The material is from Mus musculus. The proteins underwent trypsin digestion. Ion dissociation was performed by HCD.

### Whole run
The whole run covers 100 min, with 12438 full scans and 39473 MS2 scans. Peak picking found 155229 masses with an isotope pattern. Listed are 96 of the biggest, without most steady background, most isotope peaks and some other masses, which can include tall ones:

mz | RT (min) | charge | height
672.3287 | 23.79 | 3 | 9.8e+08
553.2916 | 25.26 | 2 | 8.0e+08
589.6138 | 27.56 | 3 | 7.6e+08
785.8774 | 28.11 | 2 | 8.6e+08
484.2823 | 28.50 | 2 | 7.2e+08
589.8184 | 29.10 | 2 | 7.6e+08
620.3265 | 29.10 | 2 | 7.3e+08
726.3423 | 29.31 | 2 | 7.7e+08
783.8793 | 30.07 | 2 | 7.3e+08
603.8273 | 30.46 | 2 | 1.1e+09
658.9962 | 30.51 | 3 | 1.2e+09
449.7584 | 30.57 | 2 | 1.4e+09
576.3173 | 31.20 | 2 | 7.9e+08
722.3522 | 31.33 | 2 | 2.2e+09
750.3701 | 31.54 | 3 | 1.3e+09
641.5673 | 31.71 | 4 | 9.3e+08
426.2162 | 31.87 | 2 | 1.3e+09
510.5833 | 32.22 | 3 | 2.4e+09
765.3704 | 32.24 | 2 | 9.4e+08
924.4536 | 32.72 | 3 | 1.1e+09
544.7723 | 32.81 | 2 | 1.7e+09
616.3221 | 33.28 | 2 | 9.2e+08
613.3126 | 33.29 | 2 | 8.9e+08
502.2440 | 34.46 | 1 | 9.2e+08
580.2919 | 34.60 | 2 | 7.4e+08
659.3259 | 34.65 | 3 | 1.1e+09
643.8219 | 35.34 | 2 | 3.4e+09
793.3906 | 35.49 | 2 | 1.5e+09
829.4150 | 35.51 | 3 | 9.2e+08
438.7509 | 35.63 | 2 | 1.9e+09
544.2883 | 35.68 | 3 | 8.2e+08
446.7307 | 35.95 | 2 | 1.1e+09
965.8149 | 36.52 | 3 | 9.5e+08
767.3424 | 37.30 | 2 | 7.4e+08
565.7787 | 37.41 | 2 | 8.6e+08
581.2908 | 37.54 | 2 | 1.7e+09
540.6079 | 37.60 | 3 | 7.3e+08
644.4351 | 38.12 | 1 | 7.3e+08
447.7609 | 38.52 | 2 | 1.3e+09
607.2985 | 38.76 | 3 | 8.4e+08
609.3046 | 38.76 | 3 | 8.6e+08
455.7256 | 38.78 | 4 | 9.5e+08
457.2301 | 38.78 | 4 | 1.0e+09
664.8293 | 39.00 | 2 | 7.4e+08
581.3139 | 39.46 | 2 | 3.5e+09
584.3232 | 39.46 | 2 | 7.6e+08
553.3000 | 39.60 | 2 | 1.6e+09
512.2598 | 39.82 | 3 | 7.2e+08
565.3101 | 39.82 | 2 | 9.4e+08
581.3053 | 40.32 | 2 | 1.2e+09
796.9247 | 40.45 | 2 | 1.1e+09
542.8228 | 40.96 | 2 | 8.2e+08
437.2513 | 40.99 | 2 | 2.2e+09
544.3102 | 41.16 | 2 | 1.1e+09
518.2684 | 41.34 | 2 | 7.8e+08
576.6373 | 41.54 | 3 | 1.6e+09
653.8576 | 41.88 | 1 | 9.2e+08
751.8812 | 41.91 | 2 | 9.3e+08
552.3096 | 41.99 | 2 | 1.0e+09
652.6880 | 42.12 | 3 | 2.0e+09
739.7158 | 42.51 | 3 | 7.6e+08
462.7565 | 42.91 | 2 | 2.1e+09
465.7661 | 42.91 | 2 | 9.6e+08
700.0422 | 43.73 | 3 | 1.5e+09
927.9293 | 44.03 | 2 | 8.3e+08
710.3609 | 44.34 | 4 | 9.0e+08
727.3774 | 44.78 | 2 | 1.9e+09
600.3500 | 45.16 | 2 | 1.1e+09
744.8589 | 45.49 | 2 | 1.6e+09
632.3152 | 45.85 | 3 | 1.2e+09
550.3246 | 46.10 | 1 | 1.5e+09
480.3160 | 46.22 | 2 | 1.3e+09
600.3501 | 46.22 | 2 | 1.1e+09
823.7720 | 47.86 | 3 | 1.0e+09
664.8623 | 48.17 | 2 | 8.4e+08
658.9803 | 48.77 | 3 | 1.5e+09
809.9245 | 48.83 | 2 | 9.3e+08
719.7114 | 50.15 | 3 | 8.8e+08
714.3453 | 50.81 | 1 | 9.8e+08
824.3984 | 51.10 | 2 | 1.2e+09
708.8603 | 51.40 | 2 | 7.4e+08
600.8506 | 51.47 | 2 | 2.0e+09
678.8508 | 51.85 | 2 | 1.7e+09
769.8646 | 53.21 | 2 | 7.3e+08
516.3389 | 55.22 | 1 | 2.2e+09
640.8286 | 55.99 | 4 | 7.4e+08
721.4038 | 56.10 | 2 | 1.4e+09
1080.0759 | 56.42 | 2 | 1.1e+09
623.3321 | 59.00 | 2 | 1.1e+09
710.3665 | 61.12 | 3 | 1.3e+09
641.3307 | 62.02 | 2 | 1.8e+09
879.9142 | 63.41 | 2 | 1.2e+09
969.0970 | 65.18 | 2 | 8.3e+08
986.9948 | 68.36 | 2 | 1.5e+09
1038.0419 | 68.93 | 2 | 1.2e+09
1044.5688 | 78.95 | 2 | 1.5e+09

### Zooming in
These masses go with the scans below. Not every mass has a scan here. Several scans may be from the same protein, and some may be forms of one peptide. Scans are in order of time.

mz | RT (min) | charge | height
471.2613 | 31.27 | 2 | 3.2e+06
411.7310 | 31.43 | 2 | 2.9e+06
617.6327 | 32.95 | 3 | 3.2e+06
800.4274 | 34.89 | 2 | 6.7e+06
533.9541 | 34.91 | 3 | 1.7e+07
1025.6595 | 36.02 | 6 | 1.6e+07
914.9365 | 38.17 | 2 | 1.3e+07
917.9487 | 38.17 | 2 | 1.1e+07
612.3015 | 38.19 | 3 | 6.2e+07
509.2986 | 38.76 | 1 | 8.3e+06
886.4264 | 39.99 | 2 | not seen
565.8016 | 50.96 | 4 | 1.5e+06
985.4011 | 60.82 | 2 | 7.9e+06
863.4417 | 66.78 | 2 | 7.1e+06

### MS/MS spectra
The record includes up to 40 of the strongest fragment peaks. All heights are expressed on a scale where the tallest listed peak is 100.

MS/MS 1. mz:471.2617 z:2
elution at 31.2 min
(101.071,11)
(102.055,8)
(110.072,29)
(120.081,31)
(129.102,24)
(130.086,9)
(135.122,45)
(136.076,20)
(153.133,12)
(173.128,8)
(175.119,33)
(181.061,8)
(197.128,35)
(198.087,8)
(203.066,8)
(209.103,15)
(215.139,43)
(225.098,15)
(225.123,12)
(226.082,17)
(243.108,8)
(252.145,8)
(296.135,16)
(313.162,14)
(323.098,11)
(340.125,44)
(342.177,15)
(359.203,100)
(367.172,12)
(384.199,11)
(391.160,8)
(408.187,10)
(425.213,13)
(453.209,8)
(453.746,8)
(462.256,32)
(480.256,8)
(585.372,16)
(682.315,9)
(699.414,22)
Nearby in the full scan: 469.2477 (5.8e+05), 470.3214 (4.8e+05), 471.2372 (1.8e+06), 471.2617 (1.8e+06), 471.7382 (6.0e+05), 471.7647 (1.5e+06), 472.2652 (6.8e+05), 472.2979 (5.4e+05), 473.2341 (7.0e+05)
Candidate peptides:
* QNNLLPSR - 0.98
Fragment matches:
y1+ +R	175.119
y3+ +PS	359.203
y5+ +LL	585.372
y6+ +N	699.414
b2+ +QN	243.108
y3-NH3+	342.177
b2-H2O+	225.098
b2-NH3+	226.082
b3-NH3+	340.125
b4-NH3+	453.209
a1+	101.071
precursor-H2O++	462.256

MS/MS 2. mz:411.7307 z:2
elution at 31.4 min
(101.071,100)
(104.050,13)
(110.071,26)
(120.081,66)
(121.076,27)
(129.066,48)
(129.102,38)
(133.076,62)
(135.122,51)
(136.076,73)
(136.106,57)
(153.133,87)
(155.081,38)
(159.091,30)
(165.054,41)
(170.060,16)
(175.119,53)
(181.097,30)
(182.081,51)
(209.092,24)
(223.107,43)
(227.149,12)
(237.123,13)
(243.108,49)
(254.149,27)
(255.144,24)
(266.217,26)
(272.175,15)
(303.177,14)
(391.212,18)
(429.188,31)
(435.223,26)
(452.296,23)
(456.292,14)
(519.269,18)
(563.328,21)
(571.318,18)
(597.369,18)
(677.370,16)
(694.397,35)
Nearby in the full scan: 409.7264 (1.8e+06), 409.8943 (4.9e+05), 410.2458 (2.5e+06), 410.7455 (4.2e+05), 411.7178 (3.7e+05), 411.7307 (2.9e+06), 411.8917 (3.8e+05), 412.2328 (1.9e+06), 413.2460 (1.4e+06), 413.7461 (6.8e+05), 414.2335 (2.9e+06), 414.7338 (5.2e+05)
Candidate peptides:
* GANQWIK[+6.0201] - 0.99
Fragment matches:
y1+ +K[+6.0201]	153.133
y2+ +I	266.217
y3+ +W	452.296
y5+ +NQ	694.397
b2+ +GA	129.066
b3+ +N	243.108
y1-H2O+	135.122
y1-NH3+	136.106
y4-NH3+	563.328
y5-NH3+	677.370
a2+	101.071
NQW internal	429.188
immonium W	159.091

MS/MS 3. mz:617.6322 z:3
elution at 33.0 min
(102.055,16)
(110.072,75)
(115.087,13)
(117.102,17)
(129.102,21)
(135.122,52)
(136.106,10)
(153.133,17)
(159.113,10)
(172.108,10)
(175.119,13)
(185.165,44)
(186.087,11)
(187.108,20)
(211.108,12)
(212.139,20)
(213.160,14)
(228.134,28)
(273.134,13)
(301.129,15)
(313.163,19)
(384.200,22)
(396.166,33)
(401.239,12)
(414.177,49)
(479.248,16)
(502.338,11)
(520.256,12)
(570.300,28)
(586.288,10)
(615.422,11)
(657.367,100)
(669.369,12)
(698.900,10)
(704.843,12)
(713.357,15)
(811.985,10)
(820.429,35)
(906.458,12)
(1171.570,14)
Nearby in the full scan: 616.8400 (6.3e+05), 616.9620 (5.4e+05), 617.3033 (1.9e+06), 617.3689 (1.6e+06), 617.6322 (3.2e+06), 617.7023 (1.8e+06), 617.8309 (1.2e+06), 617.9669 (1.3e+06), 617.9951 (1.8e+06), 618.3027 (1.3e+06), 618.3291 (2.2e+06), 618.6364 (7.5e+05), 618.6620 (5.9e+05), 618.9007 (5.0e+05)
Candidate peptides:
* ANLM[+15.9949]HNLGGEEVSVAC[+57.0215]K[+6.0201] - 0.85
* anything else - 0.15
Fragment matches:
y1+ +K[+6.0201]	153.133
y2+ +C[+57.0215]	313.163
y3+ +A	384.200
y5+ +SV	570.300
y6+ +V	669.369
b2+ +AN	186.087
y1-H2O+	135.122
y1-NH3+	136.106
LGG internal	228.134
immonium E	102.055
immonium H	110.072

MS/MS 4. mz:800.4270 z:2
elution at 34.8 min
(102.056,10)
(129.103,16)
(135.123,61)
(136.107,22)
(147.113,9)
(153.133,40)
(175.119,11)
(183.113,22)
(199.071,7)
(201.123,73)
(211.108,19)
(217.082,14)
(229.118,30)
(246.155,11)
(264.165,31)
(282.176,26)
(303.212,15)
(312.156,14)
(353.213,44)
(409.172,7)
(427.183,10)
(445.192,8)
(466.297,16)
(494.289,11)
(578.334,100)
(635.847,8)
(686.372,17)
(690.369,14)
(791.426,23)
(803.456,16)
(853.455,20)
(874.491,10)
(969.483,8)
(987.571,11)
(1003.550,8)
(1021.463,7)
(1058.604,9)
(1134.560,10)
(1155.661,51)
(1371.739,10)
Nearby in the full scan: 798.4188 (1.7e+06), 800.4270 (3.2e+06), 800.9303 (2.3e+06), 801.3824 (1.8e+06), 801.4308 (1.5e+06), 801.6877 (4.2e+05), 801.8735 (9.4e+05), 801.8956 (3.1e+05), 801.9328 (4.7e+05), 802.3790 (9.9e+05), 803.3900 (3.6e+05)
Candidate peptides:
* EVTDPAK[+6.0201]C[+57.0215]NLLAEK[+6.0201] - 0.99
Fragment matches:
y1+ +K[+6.0201]	153.133
y2+ +E	282.176
y3+ +A	353.213
y4+ +L	466.297
y7+ +C[+57.0215]NL	853.455
y8+ +K[+6.0201]	987.571
y8++	494.289
y9+ +A	1058.604
y10+ +P	1155.661
y10++	578.334
y11++ +D	635.847
y12+ +T	1371.739
y12++	686.372
b2+ +EV	229.118
b4+ +TD	445.192
b10+	1134.560
y1-H2O+	135.123
y1-NH3+	136.107
y2-H2O+	264.165
b2-H2O+	211.108
b3-H2O+	312.156
b4-H2O+	427.183
a1+	102.056
a2+	201.123
precursor-H2O++	791.426
TD-H2O internal	199.071
TD internal	217.082
PAK[+6.0201] internal	303.212
PAK[+6.0201]C[+57.0215]NL internal	690.369

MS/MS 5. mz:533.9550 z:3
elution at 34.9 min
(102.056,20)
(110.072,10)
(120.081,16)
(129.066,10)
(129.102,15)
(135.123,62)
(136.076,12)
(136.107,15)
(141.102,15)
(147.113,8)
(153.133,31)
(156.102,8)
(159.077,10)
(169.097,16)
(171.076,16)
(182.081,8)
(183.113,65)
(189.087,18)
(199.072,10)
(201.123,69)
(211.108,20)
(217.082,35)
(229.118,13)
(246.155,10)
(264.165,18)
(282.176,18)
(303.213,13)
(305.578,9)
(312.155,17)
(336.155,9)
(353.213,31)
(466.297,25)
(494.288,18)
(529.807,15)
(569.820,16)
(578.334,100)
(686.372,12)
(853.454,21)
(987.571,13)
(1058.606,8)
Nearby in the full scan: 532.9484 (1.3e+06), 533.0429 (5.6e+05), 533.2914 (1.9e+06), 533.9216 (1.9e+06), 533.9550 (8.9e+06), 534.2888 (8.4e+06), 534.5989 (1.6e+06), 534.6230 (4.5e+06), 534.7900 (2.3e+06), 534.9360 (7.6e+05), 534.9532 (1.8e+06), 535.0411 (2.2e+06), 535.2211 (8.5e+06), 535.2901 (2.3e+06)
The same neutral mass as scan 4, at another charge and at about the same time. Shared peaks include that scan's y3+, y4+, y7+, y8+, y8++, y9+, y10++ and y12++.
Candidate peptides:
* EVTDPAK[+6.0201]C[+57.0215]NLLAEK[+6.0201] - 0.99
Fragment matches:
y1+ +K[+6.0201]	153.133
y2+ +E	282.176
y3+ +A	353.213
y4+ +L	466.297
y7+ +C[+57.0215]NL	853.454
y8+ +K[+6.0201]	987.571
y8++	494.288
y9+ +A	1058.606
y9++	529.807
y10++ +P	578.334
y12++ +TD	686.372
b2+ +EV	229.118
y1-H2O+	135.123
y1-NH3+	136.107
y2-H2O+	264.165
y10-NH3++	569.820
b2-H2O+	211.108
b3-H2O+	312.155
a1+	102.056
a2+	201.123
PA-CO internal	141.102
PA internal	169.097
TD-CO internal	189.087
TD-H2O internal	199.072
TD internal	217.082
PAK[+6.0201] internal	303.213

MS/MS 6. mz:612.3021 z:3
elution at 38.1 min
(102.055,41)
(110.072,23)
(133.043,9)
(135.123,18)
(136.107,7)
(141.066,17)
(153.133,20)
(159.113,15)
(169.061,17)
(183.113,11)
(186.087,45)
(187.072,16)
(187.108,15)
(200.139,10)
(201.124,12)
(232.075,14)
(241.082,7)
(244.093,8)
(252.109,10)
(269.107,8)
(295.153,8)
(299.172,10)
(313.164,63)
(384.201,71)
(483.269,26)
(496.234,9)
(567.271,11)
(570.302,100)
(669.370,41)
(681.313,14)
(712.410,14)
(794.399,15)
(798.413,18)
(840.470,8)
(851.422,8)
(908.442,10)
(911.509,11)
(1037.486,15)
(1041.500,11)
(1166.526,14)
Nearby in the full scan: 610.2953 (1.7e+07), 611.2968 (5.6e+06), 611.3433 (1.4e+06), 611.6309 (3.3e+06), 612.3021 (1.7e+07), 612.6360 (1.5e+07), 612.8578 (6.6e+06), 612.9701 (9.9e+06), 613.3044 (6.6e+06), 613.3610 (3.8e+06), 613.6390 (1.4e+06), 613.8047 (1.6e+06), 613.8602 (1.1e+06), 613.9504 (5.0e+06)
Compared with scan 3, this peptide measures about 15.99 Da lighter. Shared peaks include scan 3's b2+, y1+, y2+, y3+, y5+ and y6+.
Candidate peptides:
* ANLMHNLGGEEVSVAC[+57.0215]K[+6.0201] - 0.99
Fragment matches:
y1+ +K[+6.0201]	153.133
y2+ +C[+57.0215]	313.164
y3+ +A	384.201
y4+ +V	483.269
y5+ +S	570.302
y6+ +V	669.370
y7+ +E	798.413
y10+ +GGE	1041.500
b2+ +AN	186.087
b3+ +L	299.172
b5+ +MH	567.271
b6+ +N	681.313
b7+ +L	794.399
b8+ +G	851.422
b9+ +G	908.442
b10+ +E	1037.486
b11+ +E	1166.526
y1-H2O+	135.123
y1-NH3+	136.107
y2-H2O+	295.153
b2-NH3+	169.061
VS-CO internal	159.113
GE internal	187.072
VS internal	187.108
AC[+57.0215] internal	232.075
GGE internal	244.093
HN internal	252.109
MH internal	269.107
NLMH internal	496.234
immonium E	102.055
immonium H	110.072
immonium C(cam)	133.043

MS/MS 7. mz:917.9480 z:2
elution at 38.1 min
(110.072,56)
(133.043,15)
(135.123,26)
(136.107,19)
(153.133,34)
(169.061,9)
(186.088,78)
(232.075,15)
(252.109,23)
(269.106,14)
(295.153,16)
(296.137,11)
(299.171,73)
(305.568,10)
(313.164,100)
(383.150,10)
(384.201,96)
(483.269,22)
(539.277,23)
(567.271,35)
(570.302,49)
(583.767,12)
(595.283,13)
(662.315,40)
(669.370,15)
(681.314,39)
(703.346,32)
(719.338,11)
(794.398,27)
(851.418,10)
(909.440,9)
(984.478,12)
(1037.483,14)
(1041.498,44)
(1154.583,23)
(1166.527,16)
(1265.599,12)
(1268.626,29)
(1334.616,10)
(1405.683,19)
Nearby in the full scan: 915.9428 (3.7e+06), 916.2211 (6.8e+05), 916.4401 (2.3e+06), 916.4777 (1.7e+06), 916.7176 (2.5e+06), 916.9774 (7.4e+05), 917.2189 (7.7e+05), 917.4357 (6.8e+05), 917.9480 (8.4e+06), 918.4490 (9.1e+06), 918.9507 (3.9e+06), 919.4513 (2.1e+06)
The same neutral mass as scan 6, at another charge and at about the same time. The peaks in common include that scan's b11+, y1+, y2+, y3+, y4+, y5+, y6+ and y10+.
Candidate peptides:
* ANLMHNLGGEEVSVAC[+57.0215]K[+6.0201] - 0.99
Fragment matches:
y1+ +K[+6.0201]	153.133
y2+ +C[+57.0215]	313.164
y3+ +A	384.201
y4+ +V	483.269
y5+ +S	570.302
y6+ +V	669.370
y9+ +GEE	984.478
y10+ +G	1041.498
y11+ +L	1154.583
y12+ +N	1268.626
y13+ +H	1405.683
y13++	703.346
b2+ +AN	186.088
b3+ +L	299.171
b5+ +MH	567.271
b6+ +N	681.314
b7+ +L	794.398
b8+ +G	851.418
b10+ +GE	1037.483
b11+ +E	1166.527
b11++	583.767
b12+ +V	1265.599
y1-H2O+	135.123
y1-NH3+	136.107
y2-H2O+	295.153
y2-NH3+	296.137
b2-NH3+	169.061
b13-H2O+	1334.616
a5+	539.277
precursor-NH3++	909.440
AC[+57.0215] internal	232.075
HN internal	252.109
MH internal	269.106
MHN internal	383.150
immonium H	110.072
immonium C(cam)	133.043

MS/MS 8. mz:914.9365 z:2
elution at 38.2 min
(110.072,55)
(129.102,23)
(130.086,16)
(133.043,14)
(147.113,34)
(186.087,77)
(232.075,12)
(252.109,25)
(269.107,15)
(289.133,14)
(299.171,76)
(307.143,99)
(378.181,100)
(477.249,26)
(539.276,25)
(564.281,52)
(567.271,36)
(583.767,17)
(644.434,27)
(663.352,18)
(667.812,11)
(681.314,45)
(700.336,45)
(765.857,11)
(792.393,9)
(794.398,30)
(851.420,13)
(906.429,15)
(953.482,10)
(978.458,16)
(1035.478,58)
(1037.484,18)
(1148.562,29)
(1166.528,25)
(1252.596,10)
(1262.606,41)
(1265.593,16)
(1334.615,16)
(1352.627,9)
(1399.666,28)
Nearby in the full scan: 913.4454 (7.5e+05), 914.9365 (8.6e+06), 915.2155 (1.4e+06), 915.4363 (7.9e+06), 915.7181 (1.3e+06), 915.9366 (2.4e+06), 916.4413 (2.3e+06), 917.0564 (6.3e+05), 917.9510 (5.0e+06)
Relative to scan 7, the neutral mass is about 6.02 Da lighter. Shared peaks include scan 7's b5+, b6+, b7+, b8+, b10+, b11+, b11++ and b12+. Moved by the same mass: that scan's y1+ to 147.113, y2+ to 307.143, y3+ to 378.181, y4+ to 477.249, y5+ to 564.281.
Candidate peptides:
* ANLMHNLGGEEVSVAC[+57.0215]K - 0.99
Fragment matches:
y1+ +K	147.113
y2+ +C[+57.0215]	307.143
y3+ +A	378.181
y4+ +V	477.249
y5+ +S	564.281
y6+ +V	663.352
y7+ +E	792.393
y9+ +GE	978.458
y10+ +G	1035.478
y11+ +L	1148.562
y12+ +N	1262.606
y13+ +H	1399.666
y13++	700.336
y14++ +M	765.857
b2+ +AN	186.087
b3+ +L	299.171
b5+ +MH	567.271
b6+ +N	681.314
b7+ +L	794.398
b8+ +G	851.420
b10+ +GE	1037.484
b11+ +E	1166.528
b11++	583.767
b12+ +V	1265.593
b13+ +S	1352.627
y1-H2O+	129.102
y1-NH3+	130.086
y2-H2O+	289.133
b13-H2O+	1334.615
b13-H2O++	667.812
a5+	539.276
precursor-NH3++	906.429
AC[+57.0215] internal	232.075
HN internal	252.109
MH internal	269.107
immonium H	110.072
immonium C(cam)	133.043

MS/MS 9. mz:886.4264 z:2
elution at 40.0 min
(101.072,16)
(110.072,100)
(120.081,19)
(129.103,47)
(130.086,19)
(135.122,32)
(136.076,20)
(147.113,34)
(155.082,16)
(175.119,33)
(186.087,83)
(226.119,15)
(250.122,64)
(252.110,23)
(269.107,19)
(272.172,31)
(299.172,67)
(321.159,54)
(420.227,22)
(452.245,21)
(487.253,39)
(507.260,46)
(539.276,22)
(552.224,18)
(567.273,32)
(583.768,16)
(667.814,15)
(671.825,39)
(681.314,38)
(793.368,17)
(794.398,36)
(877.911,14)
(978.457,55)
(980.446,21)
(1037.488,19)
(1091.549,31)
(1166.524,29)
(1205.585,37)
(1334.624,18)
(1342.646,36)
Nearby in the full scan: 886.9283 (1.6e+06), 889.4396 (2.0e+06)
Relative to scan 8, the neutral mass is about 57.02 Da lighter. Shared peaks include that scan's b3+, b5+, b6+, b7+, b10+, b11+, b11++ and y1+. Shifted by that mass: that scan's y2+ to 250.122, y3+ to 321.159, y4+ to 420.227, y5+ to 507.260, y10+ to 978.457.
Candidate peptides:
* ANLMHNLGGEEVSVACK - 0.99
Fragment matches:
y1+ +K	147.113
y2+ +C	250.122
y3+ +A	321.159
y4+ +V	420.227
y5+ +S	507.260
y10+	978.457
y11+ +L	1091.549
y12+ +N	1205.585
y13+ +H	1342.646
y13++	671.825
b2+ +AN	186.087
b3+ +L	299.172
b5+ +MH	567.273
b6+ +N	681.314
b7+ +L	794.398
b10+ +GGE	1037.488
b11+ +E	1166.524
b11++	583.768
y1-H2O+	129.103
y1-NH3+	130.086
b13-H2O+	1334.624
b13-H2O++	667.814
a5+	539.276
precursor-NH3++	877.911
HN internal	252.110
MH internal	269.107
immonium H	110.072

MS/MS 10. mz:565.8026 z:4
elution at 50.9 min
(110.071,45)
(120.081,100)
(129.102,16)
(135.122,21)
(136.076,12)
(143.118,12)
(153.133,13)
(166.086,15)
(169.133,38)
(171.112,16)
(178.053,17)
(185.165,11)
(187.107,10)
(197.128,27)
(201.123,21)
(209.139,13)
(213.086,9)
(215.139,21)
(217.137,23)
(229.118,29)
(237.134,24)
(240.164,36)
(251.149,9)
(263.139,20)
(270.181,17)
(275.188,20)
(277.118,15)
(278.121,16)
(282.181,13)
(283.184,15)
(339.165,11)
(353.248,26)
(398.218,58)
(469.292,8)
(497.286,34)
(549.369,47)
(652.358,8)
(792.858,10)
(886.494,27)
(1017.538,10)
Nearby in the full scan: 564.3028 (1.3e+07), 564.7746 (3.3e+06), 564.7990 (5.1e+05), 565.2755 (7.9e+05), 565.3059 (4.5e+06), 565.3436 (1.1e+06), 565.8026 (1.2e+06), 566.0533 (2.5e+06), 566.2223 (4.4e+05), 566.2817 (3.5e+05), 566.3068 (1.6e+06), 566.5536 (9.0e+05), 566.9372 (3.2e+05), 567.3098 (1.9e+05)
Candidate peptides:
* FLHVPDTFEGHFQGVPVISK[+6.0201] - 0.90
Fragment matches:
y1+ +K[+6.0201]	153.133
y2+ +S	240.164
y3+ +I	353.248
y5+ +PV	549.369
y5++	275.188
y12++	652.358
b3+ +FLH	398.218
b4+ +V	497.286
y1-H2O+	135.122
a4+	469.292
VP-CO internal	169.133
VP internal	197.128
IS internal	201.123
HV-CO internal	209.139
PD internal	213.086
HV internal	237.134
LH internal	251.149
FE internal	277.118
immonium H	110.071
immonium F	120.081

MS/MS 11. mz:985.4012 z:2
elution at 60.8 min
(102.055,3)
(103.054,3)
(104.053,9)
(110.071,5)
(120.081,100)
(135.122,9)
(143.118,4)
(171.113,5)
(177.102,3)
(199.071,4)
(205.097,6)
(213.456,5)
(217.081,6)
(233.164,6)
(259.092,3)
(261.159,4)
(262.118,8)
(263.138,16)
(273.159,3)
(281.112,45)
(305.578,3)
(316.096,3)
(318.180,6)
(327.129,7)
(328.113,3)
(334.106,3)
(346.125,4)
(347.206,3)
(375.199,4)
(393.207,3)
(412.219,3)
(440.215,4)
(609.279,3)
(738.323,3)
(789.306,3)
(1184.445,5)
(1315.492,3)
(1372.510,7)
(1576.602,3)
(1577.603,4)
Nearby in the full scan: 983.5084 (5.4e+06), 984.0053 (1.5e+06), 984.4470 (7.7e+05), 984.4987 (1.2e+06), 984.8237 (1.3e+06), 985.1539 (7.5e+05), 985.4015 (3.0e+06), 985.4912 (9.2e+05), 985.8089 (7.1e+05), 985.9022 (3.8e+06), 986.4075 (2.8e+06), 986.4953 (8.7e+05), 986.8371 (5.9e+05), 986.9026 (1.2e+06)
Candidate peptides:
* K[+6.0201]EESEESEDDMGFGLFD - 0.99
Fragment matches:
y2+ +FD	281.112
y14+	1577.603
b3+ +K[+6.0201]EE	393.207
b5+ +SE	609.279
b6+ +E	738.323
b10+	1184.445
b11+ +M	1315.492
b12+ +G	1372.510
b14+ +FG	1576.602
b3-H2O+	375.199
GL-CO internal	143.118
GL internal	171.113
GF-CO internal	177.102
ES-H2O internal	199.071
GF internal	205.097
ES internal	217.081
LF-CO internal	233.164
EE internal	259.092
LF internal	261.159
GFG internal	262.118
FGL internal	318.180
EES-H2O internal	328.113
EES internal	346.125
immonium E	102.055
immonium M	104.053
immonium F	120.081

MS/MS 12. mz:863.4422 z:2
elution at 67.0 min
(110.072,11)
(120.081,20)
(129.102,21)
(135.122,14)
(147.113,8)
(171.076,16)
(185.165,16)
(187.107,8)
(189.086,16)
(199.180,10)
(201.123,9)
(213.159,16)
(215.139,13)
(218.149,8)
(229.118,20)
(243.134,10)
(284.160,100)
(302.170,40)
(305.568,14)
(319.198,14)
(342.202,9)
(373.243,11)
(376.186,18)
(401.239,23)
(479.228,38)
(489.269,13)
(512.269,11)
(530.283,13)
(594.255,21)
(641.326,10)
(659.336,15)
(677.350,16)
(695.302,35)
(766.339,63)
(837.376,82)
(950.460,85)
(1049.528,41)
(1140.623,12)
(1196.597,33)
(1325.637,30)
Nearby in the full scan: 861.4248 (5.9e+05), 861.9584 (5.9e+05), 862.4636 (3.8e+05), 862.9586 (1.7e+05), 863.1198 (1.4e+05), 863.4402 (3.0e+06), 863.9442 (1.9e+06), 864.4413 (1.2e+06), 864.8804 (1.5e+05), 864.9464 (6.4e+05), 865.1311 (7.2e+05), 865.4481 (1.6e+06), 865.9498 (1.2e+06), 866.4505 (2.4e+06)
Candidate peptides:
* STLVEFVIAATDC[+57.0215]TAK - 0.99
Fragment matches:
y1+ +K	147.113
y2+ +A	218.149
y3+ +T	319.198
y4+ +C[+57.0215]	479.228
y5+ +D	594.255
y6+ +T	695.302
y7+ +A	766.339
y8+ +A	837.376
y9+ +I	950.460
y10+ +V	1049.528
y11+ +F	1196.597
y12+ +E	1325.637
b2+ +ST	189.086
b3+ +L	302.170
b4+ +V	401.239
b5+ +E	530.283
b6+ +F	677.350
y1-H2O+	129.102
y2-NH3+	201.123
b2-H2O+	171.076
b3-H2O+	284.160
b5-H2O+	512.269
b6-H2O+	659.336
a4+	373.243
LV-CO internal	185.165
LV internal	213.159
TL internal	215.139
VE internal	229.118
LVE internal	342.202
VEF internal	376.186
LVEF internal	489.269
immonium F	120.081

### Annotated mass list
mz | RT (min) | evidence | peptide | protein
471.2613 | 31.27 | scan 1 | QNNLLPSR | Rps15a
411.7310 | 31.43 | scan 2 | GANQWIK[+6.0201] | Pdha1
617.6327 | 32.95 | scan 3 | ANLM[+15.9949]HNLGGEEVSVAC[+57.0215]K[+6.0201] | Ahsg
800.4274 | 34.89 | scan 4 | EVTDPAK[+6.0201]C[+57.0215]NLLAEK[+6.0201] | Ahsg
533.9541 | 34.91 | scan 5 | EVTDPAK[+6.0201]C[+57.0215]NLLAEK[+6.0201] | Ahsg
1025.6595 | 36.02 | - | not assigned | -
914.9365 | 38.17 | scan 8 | ANLMHNLGGEEVSVAC[+57.0215]K | Ahsg
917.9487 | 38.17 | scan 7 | ANLMHNLGGEEVSVAC[+57.0215]K[+6.0201] | Ahsg
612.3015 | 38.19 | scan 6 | ANLMHNLGGEEVSVAC[+57.0215]K[+6.0201] | Ahsg
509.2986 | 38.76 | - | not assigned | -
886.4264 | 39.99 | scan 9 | ANLMHNLGGEEVSVACK | Ahsg
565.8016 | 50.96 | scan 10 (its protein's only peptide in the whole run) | FLHVPDTFEGHFQGVPVISK[+6.0201] | Itih2 (rests on one peptide)
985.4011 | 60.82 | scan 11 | K[+6.0201]EESEESEDDMGFGLFD | Rplp1
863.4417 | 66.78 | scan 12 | STLVEFVIAATDC[+57.0215]TAK | Ahsg

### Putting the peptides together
- Scans 3, 4, 5, 6, 7, 8, 9 and 12: 3 peptides of Alpha-2-HS-glycoprotein (Ahsg, P29699). These scans cover residues 196-225 and 232-248 of its 345 residues.